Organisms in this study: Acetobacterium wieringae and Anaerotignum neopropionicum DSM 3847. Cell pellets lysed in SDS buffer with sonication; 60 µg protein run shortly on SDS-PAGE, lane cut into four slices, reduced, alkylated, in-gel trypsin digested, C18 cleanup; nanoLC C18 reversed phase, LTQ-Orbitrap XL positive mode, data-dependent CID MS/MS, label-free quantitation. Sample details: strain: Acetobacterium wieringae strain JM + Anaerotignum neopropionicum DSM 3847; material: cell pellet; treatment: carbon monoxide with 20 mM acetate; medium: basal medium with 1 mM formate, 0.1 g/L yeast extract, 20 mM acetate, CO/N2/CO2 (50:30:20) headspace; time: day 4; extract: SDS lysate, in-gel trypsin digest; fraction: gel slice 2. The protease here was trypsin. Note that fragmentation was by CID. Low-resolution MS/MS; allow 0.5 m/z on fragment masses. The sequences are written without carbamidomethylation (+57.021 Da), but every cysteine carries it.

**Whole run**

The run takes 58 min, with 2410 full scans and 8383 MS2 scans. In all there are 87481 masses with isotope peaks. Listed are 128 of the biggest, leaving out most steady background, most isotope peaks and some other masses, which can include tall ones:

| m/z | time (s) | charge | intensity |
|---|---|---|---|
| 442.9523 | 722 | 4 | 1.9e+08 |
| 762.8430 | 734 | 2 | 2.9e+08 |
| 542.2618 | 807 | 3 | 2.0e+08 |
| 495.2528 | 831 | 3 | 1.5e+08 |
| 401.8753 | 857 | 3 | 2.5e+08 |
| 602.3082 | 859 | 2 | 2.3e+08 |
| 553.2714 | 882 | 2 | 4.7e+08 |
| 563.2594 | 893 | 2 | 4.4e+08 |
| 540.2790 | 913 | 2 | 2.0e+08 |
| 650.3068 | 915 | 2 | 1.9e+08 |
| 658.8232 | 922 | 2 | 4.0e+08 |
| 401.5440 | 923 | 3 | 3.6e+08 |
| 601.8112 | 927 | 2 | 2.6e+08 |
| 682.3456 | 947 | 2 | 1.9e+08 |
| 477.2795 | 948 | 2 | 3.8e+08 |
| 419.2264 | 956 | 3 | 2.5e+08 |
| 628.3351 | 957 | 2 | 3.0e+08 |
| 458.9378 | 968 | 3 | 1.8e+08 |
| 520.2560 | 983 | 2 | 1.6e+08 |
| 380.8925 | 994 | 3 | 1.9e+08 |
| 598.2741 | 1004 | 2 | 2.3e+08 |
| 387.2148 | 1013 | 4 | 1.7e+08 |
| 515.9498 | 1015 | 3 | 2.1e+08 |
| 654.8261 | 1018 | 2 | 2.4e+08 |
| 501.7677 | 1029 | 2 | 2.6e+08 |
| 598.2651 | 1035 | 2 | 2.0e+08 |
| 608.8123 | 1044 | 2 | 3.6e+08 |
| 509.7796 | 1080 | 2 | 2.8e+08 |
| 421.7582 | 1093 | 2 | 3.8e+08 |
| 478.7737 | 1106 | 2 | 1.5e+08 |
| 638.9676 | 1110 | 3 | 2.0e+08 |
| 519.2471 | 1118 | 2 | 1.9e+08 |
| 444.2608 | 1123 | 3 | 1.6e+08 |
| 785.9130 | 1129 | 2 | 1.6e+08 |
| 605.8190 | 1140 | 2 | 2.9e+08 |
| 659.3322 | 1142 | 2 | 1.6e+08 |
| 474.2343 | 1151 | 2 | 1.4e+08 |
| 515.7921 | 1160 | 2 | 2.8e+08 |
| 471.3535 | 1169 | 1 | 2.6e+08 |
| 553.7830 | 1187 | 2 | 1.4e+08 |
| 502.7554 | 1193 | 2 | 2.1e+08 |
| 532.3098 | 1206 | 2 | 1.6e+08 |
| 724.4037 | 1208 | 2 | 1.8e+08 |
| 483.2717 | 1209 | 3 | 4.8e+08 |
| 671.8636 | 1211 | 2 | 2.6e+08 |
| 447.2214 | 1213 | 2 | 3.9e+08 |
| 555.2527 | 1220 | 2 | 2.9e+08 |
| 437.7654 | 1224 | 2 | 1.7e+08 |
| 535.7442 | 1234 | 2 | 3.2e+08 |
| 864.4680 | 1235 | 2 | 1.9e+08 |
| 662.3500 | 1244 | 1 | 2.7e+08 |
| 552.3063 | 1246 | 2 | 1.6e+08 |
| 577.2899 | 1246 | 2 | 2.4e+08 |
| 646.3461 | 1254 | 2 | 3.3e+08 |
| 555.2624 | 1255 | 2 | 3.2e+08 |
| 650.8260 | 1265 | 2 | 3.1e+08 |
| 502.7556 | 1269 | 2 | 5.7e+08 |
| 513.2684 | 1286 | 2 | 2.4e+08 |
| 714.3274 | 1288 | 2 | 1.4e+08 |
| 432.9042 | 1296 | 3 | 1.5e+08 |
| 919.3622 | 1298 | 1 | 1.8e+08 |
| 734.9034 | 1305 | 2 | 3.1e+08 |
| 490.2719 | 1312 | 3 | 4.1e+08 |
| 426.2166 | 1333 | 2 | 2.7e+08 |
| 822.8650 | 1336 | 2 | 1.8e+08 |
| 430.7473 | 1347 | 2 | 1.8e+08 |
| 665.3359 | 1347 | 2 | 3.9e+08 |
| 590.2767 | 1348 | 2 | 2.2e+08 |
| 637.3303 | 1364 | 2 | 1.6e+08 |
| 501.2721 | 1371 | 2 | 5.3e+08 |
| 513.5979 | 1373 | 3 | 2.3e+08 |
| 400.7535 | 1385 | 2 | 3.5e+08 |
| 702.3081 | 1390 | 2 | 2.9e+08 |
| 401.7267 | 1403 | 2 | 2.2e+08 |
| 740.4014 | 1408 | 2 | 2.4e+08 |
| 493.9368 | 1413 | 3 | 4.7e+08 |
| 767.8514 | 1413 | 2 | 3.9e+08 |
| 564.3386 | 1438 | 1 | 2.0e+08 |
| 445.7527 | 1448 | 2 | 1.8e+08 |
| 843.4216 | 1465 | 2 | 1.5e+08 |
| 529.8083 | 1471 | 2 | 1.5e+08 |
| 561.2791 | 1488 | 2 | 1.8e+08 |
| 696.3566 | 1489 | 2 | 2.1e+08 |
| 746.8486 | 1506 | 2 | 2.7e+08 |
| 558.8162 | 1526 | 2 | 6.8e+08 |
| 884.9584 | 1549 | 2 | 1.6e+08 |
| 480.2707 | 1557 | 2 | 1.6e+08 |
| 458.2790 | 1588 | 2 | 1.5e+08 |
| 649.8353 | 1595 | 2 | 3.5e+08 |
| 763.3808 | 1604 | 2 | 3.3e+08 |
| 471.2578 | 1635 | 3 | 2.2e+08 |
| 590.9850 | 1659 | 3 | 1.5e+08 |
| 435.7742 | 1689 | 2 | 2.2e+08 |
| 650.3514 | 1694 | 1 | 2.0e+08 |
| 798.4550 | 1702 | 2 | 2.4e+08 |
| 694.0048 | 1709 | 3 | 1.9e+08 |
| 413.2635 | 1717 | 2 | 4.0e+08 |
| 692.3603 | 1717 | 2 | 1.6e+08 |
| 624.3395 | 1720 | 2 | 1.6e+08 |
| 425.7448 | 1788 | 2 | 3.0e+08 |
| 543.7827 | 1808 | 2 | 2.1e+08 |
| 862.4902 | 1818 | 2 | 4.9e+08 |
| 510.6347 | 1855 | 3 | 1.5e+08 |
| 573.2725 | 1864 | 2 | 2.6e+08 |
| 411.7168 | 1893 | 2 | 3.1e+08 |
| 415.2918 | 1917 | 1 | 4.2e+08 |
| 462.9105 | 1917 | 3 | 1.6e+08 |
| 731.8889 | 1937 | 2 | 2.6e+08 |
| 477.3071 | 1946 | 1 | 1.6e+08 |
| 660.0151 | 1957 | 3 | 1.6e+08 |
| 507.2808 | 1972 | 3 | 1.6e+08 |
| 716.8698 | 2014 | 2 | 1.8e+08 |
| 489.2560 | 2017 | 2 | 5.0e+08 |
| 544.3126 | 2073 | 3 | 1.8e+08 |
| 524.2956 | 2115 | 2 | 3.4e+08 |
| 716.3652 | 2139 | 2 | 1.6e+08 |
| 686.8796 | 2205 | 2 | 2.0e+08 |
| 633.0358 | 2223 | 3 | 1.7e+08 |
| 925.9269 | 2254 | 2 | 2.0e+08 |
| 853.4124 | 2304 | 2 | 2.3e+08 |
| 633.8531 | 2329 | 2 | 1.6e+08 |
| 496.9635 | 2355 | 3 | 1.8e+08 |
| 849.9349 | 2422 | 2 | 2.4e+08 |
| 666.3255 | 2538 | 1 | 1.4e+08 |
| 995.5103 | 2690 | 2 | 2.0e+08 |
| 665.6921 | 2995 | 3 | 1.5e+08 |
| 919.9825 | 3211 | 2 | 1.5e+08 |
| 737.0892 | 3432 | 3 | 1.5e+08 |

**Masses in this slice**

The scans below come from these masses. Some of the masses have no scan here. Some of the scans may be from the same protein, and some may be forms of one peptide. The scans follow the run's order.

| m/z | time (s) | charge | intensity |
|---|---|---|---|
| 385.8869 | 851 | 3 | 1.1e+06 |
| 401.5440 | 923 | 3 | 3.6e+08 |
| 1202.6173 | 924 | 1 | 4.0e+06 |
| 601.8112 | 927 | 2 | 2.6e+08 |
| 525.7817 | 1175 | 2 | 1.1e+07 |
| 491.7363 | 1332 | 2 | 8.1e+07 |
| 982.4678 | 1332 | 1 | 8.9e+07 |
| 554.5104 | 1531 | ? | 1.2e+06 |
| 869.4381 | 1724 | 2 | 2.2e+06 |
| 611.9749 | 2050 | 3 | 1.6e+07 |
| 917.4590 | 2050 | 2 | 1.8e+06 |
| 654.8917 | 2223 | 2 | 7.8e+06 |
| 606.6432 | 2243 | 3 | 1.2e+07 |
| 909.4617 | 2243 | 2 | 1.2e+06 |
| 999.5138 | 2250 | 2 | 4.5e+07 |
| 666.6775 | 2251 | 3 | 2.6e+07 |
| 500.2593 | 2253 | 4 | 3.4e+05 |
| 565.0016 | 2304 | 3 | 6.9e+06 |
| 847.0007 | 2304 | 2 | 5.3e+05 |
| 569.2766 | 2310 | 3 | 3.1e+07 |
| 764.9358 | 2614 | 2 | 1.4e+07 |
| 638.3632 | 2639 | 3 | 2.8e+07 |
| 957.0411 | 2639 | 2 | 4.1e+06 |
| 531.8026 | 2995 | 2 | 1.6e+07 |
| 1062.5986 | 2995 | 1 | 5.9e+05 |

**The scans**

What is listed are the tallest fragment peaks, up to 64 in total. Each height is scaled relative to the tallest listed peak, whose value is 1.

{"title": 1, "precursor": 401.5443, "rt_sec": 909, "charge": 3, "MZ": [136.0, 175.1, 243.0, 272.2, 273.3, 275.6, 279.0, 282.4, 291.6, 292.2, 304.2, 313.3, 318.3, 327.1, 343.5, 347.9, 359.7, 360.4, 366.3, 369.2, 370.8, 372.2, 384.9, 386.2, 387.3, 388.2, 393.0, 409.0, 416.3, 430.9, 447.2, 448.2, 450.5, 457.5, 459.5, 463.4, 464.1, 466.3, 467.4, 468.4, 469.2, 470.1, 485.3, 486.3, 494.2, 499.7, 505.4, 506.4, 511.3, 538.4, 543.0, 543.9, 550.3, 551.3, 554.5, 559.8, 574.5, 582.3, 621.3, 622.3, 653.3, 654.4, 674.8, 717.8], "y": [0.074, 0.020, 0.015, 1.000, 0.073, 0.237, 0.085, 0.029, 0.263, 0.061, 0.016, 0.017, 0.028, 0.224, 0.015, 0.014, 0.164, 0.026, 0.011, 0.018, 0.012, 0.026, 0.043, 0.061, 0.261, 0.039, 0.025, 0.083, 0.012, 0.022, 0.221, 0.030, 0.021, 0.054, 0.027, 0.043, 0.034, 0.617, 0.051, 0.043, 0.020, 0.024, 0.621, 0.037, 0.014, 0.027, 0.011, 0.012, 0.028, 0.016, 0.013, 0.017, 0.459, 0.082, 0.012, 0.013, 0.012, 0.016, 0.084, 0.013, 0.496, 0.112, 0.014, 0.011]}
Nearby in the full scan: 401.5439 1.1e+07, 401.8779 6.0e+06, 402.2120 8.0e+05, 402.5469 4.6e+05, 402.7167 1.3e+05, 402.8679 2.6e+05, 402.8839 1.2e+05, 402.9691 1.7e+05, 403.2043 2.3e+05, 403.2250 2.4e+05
Matches:
- KQDLPAYDPR (0.99)
Ions assigned:
136.0: Y immonium
272.2: y_2
275.6: y_4++
291.6: b_5++
327.1: b_6++
359.7: y_6++
372.2: b_3
387.3: y_3
388.2: y_3 iso1
409.0: b_7++
466.3: b_8++
485.3: b_4
486.3: b_4 iso1
550.3: y_4
551.3: y_4 iso1
621.3: y_5
622.3: y_5 iso1
653.3: b_6
654.4: b_6 iso1

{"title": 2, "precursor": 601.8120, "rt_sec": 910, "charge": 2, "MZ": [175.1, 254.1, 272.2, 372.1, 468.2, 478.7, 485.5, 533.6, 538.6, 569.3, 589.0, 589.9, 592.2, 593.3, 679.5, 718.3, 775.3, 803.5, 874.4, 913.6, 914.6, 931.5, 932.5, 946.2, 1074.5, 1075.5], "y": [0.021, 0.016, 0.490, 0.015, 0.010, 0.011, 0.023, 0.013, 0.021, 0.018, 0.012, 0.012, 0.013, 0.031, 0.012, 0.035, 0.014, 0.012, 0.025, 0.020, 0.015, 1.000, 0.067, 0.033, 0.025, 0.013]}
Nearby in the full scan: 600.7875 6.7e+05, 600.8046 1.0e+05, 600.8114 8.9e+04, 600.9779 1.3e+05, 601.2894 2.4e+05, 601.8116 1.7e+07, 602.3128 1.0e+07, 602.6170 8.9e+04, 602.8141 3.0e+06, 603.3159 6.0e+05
Matches:
- KQDLPAYDPR (0.99)
Ions assigned:
175.1: y_1
272.2: y_2
468.2: b_4-NH3
718.3: y_6
913.6: b_8-H2O
914.6: b_8-H2O iso1
931.5: b_8
932.5: b_8 iso1
1074.5: y_9
1075.5: y_9 iso1

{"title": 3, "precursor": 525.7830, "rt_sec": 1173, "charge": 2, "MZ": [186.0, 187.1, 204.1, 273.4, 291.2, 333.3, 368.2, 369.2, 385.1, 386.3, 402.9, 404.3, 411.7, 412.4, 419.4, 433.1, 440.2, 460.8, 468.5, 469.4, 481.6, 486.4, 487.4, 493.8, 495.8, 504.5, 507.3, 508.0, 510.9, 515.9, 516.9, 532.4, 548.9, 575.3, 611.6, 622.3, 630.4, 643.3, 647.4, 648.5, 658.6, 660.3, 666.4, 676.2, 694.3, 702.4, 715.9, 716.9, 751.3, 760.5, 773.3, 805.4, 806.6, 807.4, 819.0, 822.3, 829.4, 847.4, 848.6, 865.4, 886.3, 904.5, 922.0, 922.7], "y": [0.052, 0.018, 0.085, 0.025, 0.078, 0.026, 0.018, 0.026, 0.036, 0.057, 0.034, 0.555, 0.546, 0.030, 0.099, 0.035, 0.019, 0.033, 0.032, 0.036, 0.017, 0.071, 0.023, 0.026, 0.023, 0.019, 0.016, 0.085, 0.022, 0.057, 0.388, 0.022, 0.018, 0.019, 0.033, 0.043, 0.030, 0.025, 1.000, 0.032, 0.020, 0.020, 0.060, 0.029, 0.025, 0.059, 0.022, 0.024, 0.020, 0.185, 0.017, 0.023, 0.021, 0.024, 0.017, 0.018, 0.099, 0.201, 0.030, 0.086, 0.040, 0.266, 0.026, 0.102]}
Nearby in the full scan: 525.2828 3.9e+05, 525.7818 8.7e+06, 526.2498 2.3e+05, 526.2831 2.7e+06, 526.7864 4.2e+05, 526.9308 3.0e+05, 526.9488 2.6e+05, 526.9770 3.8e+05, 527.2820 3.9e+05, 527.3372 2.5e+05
Matches:
- LDRFDLSGK (0.99)
Ions assigned:
204.1: y_2
291.2: y_3
368.2: b_3-NH3
386.3: y_4-H2O
404.3: y_4
411.7: y_7++
469.4: y_8++
516.9: p-H2O++
532.4: b_4
630.4: b_5-NH3
647.4: b_5
648.5: b_5 iso1
666.4: y_6
760.5: b_6
805.4: y_7-NH3
829.4: b_7-H2O
847.4: b_7
848.6: b_7 iso1
904.5: b_8

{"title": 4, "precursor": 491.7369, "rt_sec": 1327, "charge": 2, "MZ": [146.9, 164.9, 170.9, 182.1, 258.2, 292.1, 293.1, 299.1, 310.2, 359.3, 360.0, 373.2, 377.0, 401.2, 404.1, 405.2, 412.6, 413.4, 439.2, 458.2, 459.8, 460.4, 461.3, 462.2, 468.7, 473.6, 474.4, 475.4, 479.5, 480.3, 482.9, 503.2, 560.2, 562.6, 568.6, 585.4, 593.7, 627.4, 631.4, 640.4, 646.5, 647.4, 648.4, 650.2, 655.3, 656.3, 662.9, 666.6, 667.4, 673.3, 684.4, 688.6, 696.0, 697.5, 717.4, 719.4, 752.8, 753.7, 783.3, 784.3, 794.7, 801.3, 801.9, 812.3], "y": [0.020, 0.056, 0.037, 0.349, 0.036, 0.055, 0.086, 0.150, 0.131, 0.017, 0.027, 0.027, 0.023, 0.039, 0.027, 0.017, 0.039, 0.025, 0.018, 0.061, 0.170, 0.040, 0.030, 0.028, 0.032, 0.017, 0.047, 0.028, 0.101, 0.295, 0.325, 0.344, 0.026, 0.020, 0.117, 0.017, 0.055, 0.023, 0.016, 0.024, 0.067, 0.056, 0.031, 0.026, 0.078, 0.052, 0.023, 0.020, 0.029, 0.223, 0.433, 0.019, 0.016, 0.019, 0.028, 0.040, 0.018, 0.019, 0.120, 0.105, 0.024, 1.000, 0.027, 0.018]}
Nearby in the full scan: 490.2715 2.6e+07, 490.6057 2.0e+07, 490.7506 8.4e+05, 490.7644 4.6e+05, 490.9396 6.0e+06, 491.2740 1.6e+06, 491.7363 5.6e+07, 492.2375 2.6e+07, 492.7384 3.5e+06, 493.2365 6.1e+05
Matches:
- GIQGM[Oxidation]GLQY (0.99)
Ions assigned:
182.1: y_1
292.1: y_2-H2O
293.1: y_2-NH3
299.1: b_3
310.2: y_2
480.3: y_4
482.9: p-H2O++
503.2: b_5
560.2: b_6
655.3: b_7-H2O
673.3: b_7
684.4: y_6
783.3: b_8-H2O
801.3: b_8

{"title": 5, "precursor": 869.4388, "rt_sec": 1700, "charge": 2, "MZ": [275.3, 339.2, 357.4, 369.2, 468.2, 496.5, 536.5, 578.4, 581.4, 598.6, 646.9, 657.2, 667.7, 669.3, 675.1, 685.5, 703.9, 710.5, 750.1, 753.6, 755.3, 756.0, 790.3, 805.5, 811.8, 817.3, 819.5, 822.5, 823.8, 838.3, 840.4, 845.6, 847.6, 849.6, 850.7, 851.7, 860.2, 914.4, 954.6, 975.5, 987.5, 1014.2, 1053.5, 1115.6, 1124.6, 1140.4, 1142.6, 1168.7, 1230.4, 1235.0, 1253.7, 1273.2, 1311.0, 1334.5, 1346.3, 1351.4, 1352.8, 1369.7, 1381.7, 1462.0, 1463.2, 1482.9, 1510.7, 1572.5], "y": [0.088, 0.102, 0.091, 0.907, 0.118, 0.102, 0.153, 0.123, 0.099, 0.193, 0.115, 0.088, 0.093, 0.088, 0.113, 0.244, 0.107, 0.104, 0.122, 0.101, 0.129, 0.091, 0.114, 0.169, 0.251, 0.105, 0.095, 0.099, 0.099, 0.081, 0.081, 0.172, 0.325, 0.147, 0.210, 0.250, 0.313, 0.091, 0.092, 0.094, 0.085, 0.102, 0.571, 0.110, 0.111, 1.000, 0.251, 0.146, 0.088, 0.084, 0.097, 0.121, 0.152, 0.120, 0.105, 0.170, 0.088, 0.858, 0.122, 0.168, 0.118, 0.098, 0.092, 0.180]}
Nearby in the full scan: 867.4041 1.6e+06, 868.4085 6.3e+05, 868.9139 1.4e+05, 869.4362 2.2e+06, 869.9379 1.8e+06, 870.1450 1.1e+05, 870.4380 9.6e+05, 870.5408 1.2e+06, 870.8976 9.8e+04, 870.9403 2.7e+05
Matches:
- NLEAGISPEEDTLPPR (0.90)
Ions assigned:
339.2: b_3-H2O
369.2: y_3
468.2: b_5-NH3
581.4: b_6-NH3
598.6: b_6
657.2: a_7
685.5: b_7
756.0: y_14++
860.2: p-H2O++
1053.5: y_9
1140.4: y_10
1253.7: y_11
1369.7: b_13
1381.7: y_13
1510.7: y_14

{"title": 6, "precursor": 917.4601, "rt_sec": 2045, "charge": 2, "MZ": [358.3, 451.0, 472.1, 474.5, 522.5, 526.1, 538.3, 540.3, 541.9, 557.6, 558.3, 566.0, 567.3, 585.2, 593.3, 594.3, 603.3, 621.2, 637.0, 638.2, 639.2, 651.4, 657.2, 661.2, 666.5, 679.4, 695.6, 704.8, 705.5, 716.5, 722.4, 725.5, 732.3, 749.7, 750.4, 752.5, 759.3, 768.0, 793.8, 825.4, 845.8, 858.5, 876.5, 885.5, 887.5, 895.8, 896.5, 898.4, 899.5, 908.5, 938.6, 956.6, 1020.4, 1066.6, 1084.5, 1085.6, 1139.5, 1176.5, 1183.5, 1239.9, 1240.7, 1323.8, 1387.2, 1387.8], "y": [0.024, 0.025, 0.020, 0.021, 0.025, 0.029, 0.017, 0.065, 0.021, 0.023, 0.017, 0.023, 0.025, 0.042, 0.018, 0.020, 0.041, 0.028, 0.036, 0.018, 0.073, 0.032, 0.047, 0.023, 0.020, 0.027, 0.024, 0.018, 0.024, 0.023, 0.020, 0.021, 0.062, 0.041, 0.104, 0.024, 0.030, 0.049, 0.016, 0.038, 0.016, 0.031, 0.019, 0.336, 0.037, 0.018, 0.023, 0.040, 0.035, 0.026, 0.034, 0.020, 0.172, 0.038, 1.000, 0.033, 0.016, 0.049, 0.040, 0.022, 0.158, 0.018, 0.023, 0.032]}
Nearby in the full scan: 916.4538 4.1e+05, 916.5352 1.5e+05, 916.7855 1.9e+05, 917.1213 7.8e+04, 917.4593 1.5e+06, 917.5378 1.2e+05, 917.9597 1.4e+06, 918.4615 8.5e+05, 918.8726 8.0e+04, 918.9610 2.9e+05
Matches:
- LADFFGVPEYSM[Oxidation]SVKK (0.99)
Ions assigned:
594.3: b_5
651.4: b_6
695.6: y_6
732.3: b_7-H2O
750.4: b_7
768.0: y_13++
858.5: y_7
1066.6: y_9-H2O
1084.5: y_9
1085.6: y_9 iso1
1139.5: b_10
1183.5: y_10
1240.7: y_11
1387.8: y_12

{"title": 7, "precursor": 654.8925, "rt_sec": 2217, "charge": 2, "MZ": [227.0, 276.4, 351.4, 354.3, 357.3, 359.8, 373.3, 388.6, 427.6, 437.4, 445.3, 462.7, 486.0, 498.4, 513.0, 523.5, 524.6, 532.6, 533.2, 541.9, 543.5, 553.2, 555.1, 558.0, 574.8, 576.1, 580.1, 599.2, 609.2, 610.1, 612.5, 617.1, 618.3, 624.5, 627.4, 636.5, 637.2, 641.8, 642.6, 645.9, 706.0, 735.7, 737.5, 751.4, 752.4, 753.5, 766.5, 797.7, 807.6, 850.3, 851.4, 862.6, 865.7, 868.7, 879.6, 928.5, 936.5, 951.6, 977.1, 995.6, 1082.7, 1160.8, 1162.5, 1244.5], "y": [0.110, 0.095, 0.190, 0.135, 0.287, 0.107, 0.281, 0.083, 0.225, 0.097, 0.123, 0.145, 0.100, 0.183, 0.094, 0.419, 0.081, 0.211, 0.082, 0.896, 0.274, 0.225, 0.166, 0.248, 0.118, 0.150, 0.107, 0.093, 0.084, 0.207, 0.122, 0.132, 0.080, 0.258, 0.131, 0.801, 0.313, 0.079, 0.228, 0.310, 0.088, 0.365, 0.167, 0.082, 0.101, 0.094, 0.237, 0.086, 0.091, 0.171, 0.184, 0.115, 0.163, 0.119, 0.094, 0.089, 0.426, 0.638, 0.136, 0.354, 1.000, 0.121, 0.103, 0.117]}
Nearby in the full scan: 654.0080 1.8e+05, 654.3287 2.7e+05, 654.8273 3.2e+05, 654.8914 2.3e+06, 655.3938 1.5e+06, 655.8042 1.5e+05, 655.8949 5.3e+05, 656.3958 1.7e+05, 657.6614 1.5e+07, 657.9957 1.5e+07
Matches:
- LISPEILGLPEK (0.99)
Ions assigned:
373.3: y_3
498.4: y_9++
541.9: y_10++
543.5: y_5
645.9: p-H2O++
752.4: y_7-NH3
766.5: b_7
936.5: b_9
995.6: y_9
1082.7: y_10

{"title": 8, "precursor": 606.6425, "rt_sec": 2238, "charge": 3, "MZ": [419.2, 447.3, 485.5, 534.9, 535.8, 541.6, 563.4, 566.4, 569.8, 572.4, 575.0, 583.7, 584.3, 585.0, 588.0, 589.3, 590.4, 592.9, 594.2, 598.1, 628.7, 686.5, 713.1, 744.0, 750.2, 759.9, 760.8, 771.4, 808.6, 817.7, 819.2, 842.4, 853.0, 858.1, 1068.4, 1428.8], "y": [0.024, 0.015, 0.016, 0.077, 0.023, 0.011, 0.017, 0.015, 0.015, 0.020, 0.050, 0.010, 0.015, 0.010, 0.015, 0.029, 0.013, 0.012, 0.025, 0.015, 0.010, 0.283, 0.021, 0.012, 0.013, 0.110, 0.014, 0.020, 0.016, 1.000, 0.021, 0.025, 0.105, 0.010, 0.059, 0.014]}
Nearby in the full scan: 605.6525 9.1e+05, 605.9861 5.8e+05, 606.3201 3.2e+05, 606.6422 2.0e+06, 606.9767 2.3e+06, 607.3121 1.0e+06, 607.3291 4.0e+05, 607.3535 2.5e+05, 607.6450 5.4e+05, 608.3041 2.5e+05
Compared with scan 6, the neutral mass is about 16.00 Da lighter. Recurring here: that scan's b_5. Moved by the same mass, divided by the ion's charge: that scan's y_7 to 842.4, y_9 to 1068.4, y_13++ to 759.9.
Matches:
- LADFFGVPEYSMSVKK (0.99)
Ions assigned:
419.2: a_4
534.9: y_9++
594.2: b_5
686.5: y_12++
759.9: y_13++
817.7: y_14++
842.4: y_7
853.0: y_15++
1068.4: y_9

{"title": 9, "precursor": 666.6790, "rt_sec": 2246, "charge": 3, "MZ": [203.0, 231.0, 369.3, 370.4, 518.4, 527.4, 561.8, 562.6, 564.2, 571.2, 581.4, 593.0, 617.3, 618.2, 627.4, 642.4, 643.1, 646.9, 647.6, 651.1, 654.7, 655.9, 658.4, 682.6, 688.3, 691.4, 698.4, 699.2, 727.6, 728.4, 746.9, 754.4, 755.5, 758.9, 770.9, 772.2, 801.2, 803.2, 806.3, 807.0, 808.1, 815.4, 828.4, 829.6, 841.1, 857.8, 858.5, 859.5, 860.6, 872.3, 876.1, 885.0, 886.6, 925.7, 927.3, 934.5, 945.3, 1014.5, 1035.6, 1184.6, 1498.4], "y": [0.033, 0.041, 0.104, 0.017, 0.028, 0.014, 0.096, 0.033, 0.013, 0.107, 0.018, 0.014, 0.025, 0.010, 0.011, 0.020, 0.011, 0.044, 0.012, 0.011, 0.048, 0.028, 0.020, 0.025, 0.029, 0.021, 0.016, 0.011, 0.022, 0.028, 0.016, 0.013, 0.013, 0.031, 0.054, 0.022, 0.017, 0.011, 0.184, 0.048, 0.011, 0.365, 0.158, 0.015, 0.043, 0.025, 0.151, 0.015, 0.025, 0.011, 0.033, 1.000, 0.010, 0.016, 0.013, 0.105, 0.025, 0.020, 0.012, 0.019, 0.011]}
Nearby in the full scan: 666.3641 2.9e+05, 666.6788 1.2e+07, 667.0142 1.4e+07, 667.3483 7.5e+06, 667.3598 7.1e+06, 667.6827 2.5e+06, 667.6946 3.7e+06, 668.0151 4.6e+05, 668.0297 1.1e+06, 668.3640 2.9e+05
Against scan 5, this peptide measures about 260.15 Da heavier. Recurring here: scan 5's y_3. Moved by the same mass: that scan's b_6 to 858.5 (b_8 here), b_7 to 945.3 (b_9 here).
Matches:
- LFNLEAGISPEEDTLPPR (0.90)
Ions assigned:
369.3: y_3
370.4: y_3 iso1
518.4: y_9-H2O++
561.8: y_10-H2O++
571.2: y_10++
617.3: b_5
618.2: b_5 iso1
646.9: y_12-H2O++
655.9: y_12++
688.3: b_6
691.4: y_13++
728.4: b_7-NH3
758.9: b_14++
806.3: b_15-H2O++
815.4: b_15++
858.5: b_8
859.5: b_8 iso1
860.6: y_16-H2O++
945.3: b_9

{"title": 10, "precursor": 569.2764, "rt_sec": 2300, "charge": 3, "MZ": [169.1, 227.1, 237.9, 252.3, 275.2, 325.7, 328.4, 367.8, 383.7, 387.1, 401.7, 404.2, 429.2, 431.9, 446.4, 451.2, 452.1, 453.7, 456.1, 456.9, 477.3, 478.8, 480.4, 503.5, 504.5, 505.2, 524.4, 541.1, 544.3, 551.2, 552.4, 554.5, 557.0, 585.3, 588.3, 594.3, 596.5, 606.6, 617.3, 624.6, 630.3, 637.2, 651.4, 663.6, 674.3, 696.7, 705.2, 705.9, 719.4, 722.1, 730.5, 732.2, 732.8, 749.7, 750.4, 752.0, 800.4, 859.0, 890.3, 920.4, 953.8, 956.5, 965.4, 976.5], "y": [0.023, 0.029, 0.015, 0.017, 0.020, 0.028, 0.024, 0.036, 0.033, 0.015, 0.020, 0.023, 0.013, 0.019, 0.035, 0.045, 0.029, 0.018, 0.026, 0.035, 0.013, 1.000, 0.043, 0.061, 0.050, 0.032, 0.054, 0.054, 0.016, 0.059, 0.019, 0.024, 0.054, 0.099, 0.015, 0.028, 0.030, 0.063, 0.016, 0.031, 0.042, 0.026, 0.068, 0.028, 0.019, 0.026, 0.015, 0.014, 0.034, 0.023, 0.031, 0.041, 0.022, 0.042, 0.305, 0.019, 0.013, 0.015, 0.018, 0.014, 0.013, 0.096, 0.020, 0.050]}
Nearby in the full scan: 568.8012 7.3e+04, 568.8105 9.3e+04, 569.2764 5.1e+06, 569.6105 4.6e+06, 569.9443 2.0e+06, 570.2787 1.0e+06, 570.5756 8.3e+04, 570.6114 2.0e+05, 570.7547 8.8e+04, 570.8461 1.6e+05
Relative to scan 6, the neutral mass is about 128.10 Da lighter. The peaks in common include scan 6's b_5, b_6 and b_7. Moved by the same mass: that scan's y_7 to 730.5 (y_6 here), y_9 to 956.5 (y_8 here).
Matches:
- LADFFGVPEYSM[Oxidation]SVK (0.99)
Ions assigned:
478.8: y_8++
557.0: y_10++
594.3: b_5
630.3: y_11++
651.4: b_6
730.5: y_6
750.4: b_7
956.5: y_8
976.5: b_9

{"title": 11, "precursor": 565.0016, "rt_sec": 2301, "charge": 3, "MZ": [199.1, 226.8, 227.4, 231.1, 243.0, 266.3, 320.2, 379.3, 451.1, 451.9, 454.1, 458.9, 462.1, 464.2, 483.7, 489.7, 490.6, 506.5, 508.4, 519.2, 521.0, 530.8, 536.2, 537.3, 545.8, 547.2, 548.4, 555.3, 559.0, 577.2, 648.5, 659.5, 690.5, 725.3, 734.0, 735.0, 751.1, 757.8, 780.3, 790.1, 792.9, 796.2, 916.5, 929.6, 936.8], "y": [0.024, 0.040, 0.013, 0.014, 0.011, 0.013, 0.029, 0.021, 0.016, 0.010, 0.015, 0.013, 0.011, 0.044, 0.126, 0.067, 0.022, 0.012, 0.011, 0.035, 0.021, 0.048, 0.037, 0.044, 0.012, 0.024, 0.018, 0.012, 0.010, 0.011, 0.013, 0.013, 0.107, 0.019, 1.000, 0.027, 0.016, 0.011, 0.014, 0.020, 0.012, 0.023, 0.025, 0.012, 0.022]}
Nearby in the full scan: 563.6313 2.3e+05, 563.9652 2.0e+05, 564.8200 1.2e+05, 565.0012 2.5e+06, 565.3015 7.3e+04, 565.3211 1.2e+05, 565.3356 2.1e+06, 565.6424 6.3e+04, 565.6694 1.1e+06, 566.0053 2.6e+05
Relative to scan 7, the neutral mass is about 384.21 Da heavier. Recurring here: that scan's b_9. Moved by the same mass, divided by the ion's charge: that scan's y_9++ to 690.5 (y_12++ here), y_10++ to 734.0 (y_13++ here).
Matches:
- LISPEILGLPEKLDR (0.99)
Ions assigned:
199.1: a_2
464.2: y_8++
483.7: y_13-H2O+++
521.0: y_9++
690.5: y_12++
734.0: y_13++
936.8: b_9

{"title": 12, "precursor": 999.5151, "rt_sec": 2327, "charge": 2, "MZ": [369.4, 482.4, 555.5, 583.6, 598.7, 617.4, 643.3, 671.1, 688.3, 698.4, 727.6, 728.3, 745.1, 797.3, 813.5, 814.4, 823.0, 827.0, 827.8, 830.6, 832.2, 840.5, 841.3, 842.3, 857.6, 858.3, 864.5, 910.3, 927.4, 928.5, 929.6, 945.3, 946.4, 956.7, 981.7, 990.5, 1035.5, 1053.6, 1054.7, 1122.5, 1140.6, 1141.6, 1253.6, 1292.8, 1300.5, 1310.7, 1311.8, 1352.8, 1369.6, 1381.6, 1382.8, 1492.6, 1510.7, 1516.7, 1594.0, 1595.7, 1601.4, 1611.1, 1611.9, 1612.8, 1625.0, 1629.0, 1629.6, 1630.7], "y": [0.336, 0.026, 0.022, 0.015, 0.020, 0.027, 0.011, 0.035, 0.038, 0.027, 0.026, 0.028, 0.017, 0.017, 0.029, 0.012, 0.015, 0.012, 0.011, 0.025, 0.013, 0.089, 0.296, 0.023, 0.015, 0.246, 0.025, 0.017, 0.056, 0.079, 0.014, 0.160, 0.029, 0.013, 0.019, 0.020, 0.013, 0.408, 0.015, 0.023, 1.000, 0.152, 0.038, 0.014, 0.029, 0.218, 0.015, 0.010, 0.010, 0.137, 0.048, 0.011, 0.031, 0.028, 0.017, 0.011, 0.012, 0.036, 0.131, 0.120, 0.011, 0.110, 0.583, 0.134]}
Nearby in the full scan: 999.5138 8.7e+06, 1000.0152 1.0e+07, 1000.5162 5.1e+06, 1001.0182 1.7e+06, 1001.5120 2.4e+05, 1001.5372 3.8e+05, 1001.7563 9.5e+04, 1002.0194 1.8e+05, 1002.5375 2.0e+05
Same neutral mass as scan 9, in a different charge state. Recurring here: that scan's b_5, b_6, b_8, b_9 and y_3.
Matches:
- LFNLEAGISPEEDTLPPR (0.99)
Ions assigned:
369.4: y_3
482.4: y_4
617.4: b_5
688.3: b_6
698.4: y_6
728.3: b_7-NH3
830.6: a_8
840.5: b_8-H2O
841.3: b_8-NH3
842.3: b_8-NH3 iso1
858.3: b_8
927.4: b_9-H2O
928.5: b_9-NH3
929.6: b_9-NH3 iso1
945.3: b_9
946.4: b_9 iso1
1053.6: y_9
1054.7: y_9 iso1
1122.5: y_10-H2O
1140.6: y_10
1141.6: y_10 iso1
1253.6: y_11
1300.5: b_12
1310.7: y_12
1311.8: y_12 iso1
1381.6: y_13
1382.8: y_13 iso1
1510.7: y_14
1516.7: b_14
1611.9: b_15-H2O
1612.8: b_15-H2O iso1
1629.6: b_15
1630.7: b_15 iso1

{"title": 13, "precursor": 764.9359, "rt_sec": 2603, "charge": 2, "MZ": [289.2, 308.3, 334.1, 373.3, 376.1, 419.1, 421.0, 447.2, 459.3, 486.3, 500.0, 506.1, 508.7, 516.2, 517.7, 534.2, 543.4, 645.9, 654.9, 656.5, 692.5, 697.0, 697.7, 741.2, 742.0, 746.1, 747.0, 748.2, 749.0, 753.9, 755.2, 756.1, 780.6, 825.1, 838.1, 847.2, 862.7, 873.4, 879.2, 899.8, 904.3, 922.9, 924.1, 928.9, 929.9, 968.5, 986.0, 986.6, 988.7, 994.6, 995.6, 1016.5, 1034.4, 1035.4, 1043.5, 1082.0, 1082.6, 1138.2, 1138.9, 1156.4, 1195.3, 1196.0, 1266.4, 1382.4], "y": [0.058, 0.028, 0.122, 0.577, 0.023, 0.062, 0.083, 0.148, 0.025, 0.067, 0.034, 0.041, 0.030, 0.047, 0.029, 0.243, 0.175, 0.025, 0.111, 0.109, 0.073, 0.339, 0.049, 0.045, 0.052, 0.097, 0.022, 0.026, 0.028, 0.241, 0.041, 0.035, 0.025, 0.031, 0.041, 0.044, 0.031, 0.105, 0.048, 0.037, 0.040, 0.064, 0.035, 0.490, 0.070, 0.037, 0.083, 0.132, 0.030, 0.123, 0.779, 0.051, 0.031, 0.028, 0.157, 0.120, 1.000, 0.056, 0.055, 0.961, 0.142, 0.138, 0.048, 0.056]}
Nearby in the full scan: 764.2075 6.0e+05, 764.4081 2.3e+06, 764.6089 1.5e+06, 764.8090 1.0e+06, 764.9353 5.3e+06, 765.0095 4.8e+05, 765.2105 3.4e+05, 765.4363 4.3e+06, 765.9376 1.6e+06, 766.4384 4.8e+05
Against scan 7, this peptide measures about 220.09 Da heavier. Recurring here: scan 7's y_3, y_5, y_9 and y_10. Shifted by that mass: that scan's b_7 to 986.6 (b_9 here), b_9 to 1156.4 (b_11 here).
Matches:
- GYLISPEILGLPEK (0.99)
Ions assigned:
334.1: b_3
373.3: y_3
447.2: b_4
486.3: y_4
506.1: a_5
516.2: b_5-H2O
534.2: b_5
543.4: y_5
654.9: y_12++
656.5: y_6
873.4: b_8
968.5: b_9-H2O
986.6: b_9
995.6: y_9
1043.5: b_10
1082.6: y_10
1156.4: b_11
1196.0: y_11

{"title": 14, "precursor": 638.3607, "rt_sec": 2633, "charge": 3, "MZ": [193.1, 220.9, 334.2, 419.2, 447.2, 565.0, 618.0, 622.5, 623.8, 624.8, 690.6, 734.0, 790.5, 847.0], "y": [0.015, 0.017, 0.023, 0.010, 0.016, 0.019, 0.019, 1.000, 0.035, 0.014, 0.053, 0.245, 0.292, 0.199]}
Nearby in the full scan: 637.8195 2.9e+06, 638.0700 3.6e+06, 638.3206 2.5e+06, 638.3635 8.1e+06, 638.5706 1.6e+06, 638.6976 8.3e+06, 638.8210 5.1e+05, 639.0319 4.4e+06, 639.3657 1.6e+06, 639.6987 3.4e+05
Against scan 13, the neutral mass is about 384.20 Da heavier. Recurring here: scan 13's b_3 and b_4. Shifted by that mass, divided by the ion's charge: scan 13's y_12++ to 847.0 (y_15++ here).
Matches:
- GYLISPEILGLPEKLDR (0.90)
Ions assigned:
334.2: b_3
447.2: b_4
690.6: y_12++
734.0: y_13++
790.5: y_14++
847.0: y_15++

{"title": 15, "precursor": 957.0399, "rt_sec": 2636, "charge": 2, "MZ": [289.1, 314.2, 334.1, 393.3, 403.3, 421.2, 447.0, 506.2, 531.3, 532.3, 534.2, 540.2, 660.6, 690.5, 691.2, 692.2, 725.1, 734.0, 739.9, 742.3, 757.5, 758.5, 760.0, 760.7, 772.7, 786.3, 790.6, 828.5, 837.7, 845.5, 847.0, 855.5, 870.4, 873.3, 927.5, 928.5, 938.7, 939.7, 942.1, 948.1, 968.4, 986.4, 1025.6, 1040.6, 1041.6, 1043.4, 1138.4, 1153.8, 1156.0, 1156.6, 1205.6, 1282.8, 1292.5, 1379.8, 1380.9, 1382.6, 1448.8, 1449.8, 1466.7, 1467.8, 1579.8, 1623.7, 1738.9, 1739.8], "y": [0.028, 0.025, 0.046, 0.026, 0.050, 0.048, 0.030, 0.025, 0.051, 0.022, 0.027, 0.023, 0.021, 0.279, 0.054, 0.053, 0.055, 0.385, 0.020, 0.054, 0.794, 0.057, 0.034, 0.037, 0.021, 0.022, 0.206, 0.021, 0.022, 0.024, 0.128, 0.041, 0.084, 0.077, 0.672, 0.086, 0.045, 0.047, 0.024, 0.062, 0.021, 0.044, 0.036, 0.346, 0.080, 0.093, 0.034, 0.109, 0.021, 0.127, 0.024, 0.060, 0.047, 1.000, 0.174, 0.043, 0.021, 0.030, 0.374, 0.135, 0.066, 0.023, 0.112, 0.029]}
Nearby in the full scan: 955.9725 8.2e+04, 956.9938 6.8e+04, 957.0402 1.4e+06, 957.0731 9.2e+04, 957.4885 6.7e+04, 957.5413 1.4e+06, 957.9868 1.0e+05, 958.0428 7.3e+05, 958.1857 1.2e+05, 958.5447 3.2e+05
The same neutral mass as scan 14, at another charge and at about the same time. Recurring here: scan 14's b_3, y_12++, y_13++, y_14++ and y_15++.
Matches:
- GYLISPEILGLPEKLDR (0.99)
Ions assigned:
334.1: b_3
403.3: y_3
506.2: a_5
531.3: y_4
532.3: y_4 iso1
534.2: b_5
690.5: y_12++
734.0: y_13++
742.3: b_7-H2O
757.5: y_6
758.5: y_6 iso1
790.6: y_14++
845.5: a_8
847.0: y_15++
855.5: b_8-H2O
870.4: y_7
873.3: b_8
927.5: y_8
948.1: p-H2O++
968.4: b_9-H2O
986.4: b_9
1025.6: b_10-H2O
1040.6: y_9
1041.6: y_9 iso1
1043.4: b_10
1153.8: y_10
1156.6: b_11
1282.8: y_11
1379.8: y_12
1380.9: y_12 iso1
1382.6: b_13
1448.8: y_13-H2O
1449.8: y_13-NH3
1466.7: y_13
1467.8: y_13 iso1
1579.8: y_14
1623.7: b_15
1738.9: b_16
1739.8: b_16 iso1

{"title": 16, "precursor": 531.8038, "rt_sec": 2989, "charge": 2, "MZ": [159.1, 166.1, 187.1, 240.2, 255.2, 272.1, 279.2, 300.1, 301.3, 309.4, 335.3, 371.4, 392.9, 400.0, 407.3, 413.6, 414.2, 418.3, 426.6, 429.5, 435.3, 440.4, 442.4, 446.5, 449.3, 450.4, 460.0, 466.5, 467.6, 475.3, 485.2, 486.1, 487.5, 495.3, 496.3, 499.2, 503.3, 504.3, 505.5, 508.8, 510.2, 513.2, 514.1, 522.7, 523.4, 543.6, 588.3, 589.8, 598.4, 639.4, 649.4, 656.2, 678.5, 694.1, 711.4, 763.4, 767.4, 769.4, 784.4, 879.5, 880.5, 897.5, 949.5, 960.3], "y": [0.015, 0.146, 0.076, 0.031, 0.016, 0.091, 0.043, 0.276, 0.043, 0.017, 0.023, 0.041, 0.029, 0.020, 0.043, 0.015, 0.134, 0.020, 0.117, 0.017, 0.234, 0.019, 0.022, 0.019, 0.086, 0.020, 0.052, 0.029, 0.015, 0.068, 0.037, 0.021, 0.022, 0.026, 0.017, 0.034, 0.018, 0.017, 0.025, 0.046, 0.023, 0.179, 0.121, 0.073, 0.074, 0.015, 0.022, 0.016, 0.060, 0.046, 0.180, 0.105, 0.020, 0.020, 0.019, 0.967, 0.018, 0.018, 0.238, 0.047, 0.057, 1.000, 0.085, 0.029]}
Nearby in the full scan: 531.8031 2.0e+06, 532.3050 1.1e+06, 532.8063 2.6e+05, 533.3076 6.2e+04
Matches:
- IWNLEKLF (0.99)
Ions assigned:
166.1: y_1
272.1: a_2
279.2: y_2
300.1: b_2
407.3: y_3
414.2: b_3
449.3: b_7++
475.3: y_7++
499.2: a_4
510.2: b_4-NH3
639.4: b_5-NH3
649.4: y_5
656.2: b_5
763.4: y_6
784.4: b_6
879.5: b_7-H2O
880.5: b_7-NH3
897.5: b_7
949.5: y_7

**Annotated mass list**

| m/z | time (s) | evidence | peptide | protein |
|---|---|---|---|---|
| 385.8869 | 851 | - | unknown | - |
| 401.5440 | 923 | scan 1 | KQDLPAYDPR | Aldehyde ferredoxin oxidoreductase family protein (A0A5D0WVH4) |
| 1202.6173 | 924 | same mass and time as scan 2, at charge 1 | KQDLPAYDPR | Aldehyde ferredoxin oxidoreductase family protein (A0A5D0WVH4) |
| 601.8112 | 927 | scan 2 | KQDLPAYDPR | Aldehyde ferredoxin oxidoreductase family protein (A0A5D0WVH4) |
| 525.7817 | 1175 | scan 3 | LDRFDLSGK | Aldehyde ferredoxin oxidoreductase family protein (A0A5D0WVH4) |
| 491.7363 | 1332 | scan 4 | GIQGM[Oxidation]GLQY | Aldehyde ferredoxin oxidoreductase family protein (A0A5D0WVH4) |
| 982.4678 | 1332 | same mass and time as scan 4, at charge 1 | GIQGM[Oxidation]GLQY | Aldehyde ferredoxin oxidoreductase family protein (A0A5D0WVH4) |
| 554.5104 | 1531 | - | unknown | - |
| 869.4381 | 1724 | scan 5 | NLEAGISPEEDTLPPR | Aldehyde ferredoxin oxidoreductase family protein (A0A5D0WVH4) |
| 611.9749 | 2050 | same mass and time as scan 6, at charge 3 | LADFFGVPEYSM[Oxidation]SVKK | Aldehyde ferredoxin oxidoreductase family protein (A0A5D0WVH4) |
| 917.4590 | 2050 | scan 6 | LADFFGVPEYSM[Oxidation]SVKK | Aldehyde ferredoxin oxidoreductase family protein (A0A5D0WVH4) |
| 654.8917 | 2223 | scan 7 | LISPEILGLPEK | Aldehyde ferredoxin oxidoreductase family protein (A0A5D0WVH4) |
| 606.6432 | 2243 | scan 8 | LADFFGVPEYSMSVKK | Aldehyde ferredoxin oxidoreductase family protein (A0A5D0WVH4) |
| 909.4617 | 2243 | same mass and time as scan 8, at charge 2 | LADFFGVPEYSMSVKK | Aldehyde ferredoxin oxidoreductase family protein (A0A5D0WVH4) |
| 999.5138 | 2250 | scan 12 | LFNLEAGISPEEDTLPPR | Aldehyde ferredoxin oxidoreductase family protein (A0A5D0WVH4) |
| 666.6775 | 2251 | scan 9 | LFNLEAGISPEEDTLPPR | Aldehyde ferredoxin oxidoreductase family protein (A0A5D0WVH4) |
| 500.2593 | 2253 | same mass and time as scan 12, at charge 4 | LFNLEAGISPEEDTLPPR | Aldehyde ferredoxin oxidoreductase family protein (A0A5D0WVH4) |
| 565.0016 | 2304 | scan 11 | LISPEILGLPEKLDR | Aldehyde ferredoxin oxidoreductase family protein (A0A5D0WVH4) |
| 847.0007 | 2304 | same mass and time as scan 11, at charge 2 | LISPEILGLPEKLDR | Aldehyde ferredoxin oxidoreductase family protein (A0A5D0WVH4) |
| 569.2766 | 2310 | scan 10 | LADFFGVPEYSM[Oxidation]SVK | Aldehyde ferredoxin oxidoreductase family protein (A0A5D0WVH4) |
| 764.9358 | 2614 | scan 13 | GYLISPEILGLPEK | Aldehyde ferredoxin oxidoreductase family protein (A0A5D0WVH4) |
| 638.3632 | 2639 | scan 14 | GYLISPEILGLPEKLDR | Aldehyde ferredoxin oxidoreductase family protein (A0A5D0WVH4) |
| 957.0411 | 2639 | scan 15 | GYLISPEILGLPEKLDR | Aldehyde ferredoxin oxidoreductase family protein (A0A5D0WVH4) |
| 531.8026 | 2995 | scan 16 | IWNLEKLF | Aldehyde ferredoxin oxidoreductase family protein (A0A5D0WVH4) |
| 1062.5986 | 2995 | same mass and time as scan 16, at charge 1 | IWNLEKLF | Aldehyde ferredoxin oxidoreductase family protein (A0A5D0WVH4) |

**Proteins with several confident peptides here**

- Scans 1, 2, 3, 4, 5, 6, 7, 8, 9, 10, 11, 12, 13, 14, 15 and 16: 12 peptides of Aldehyde ferredoxin oxidoreductase family protein (FXB42_01365, A0A5D0WVH4). These scans cover residues 405-438, 450-472 and 528-551 of its 599 residues.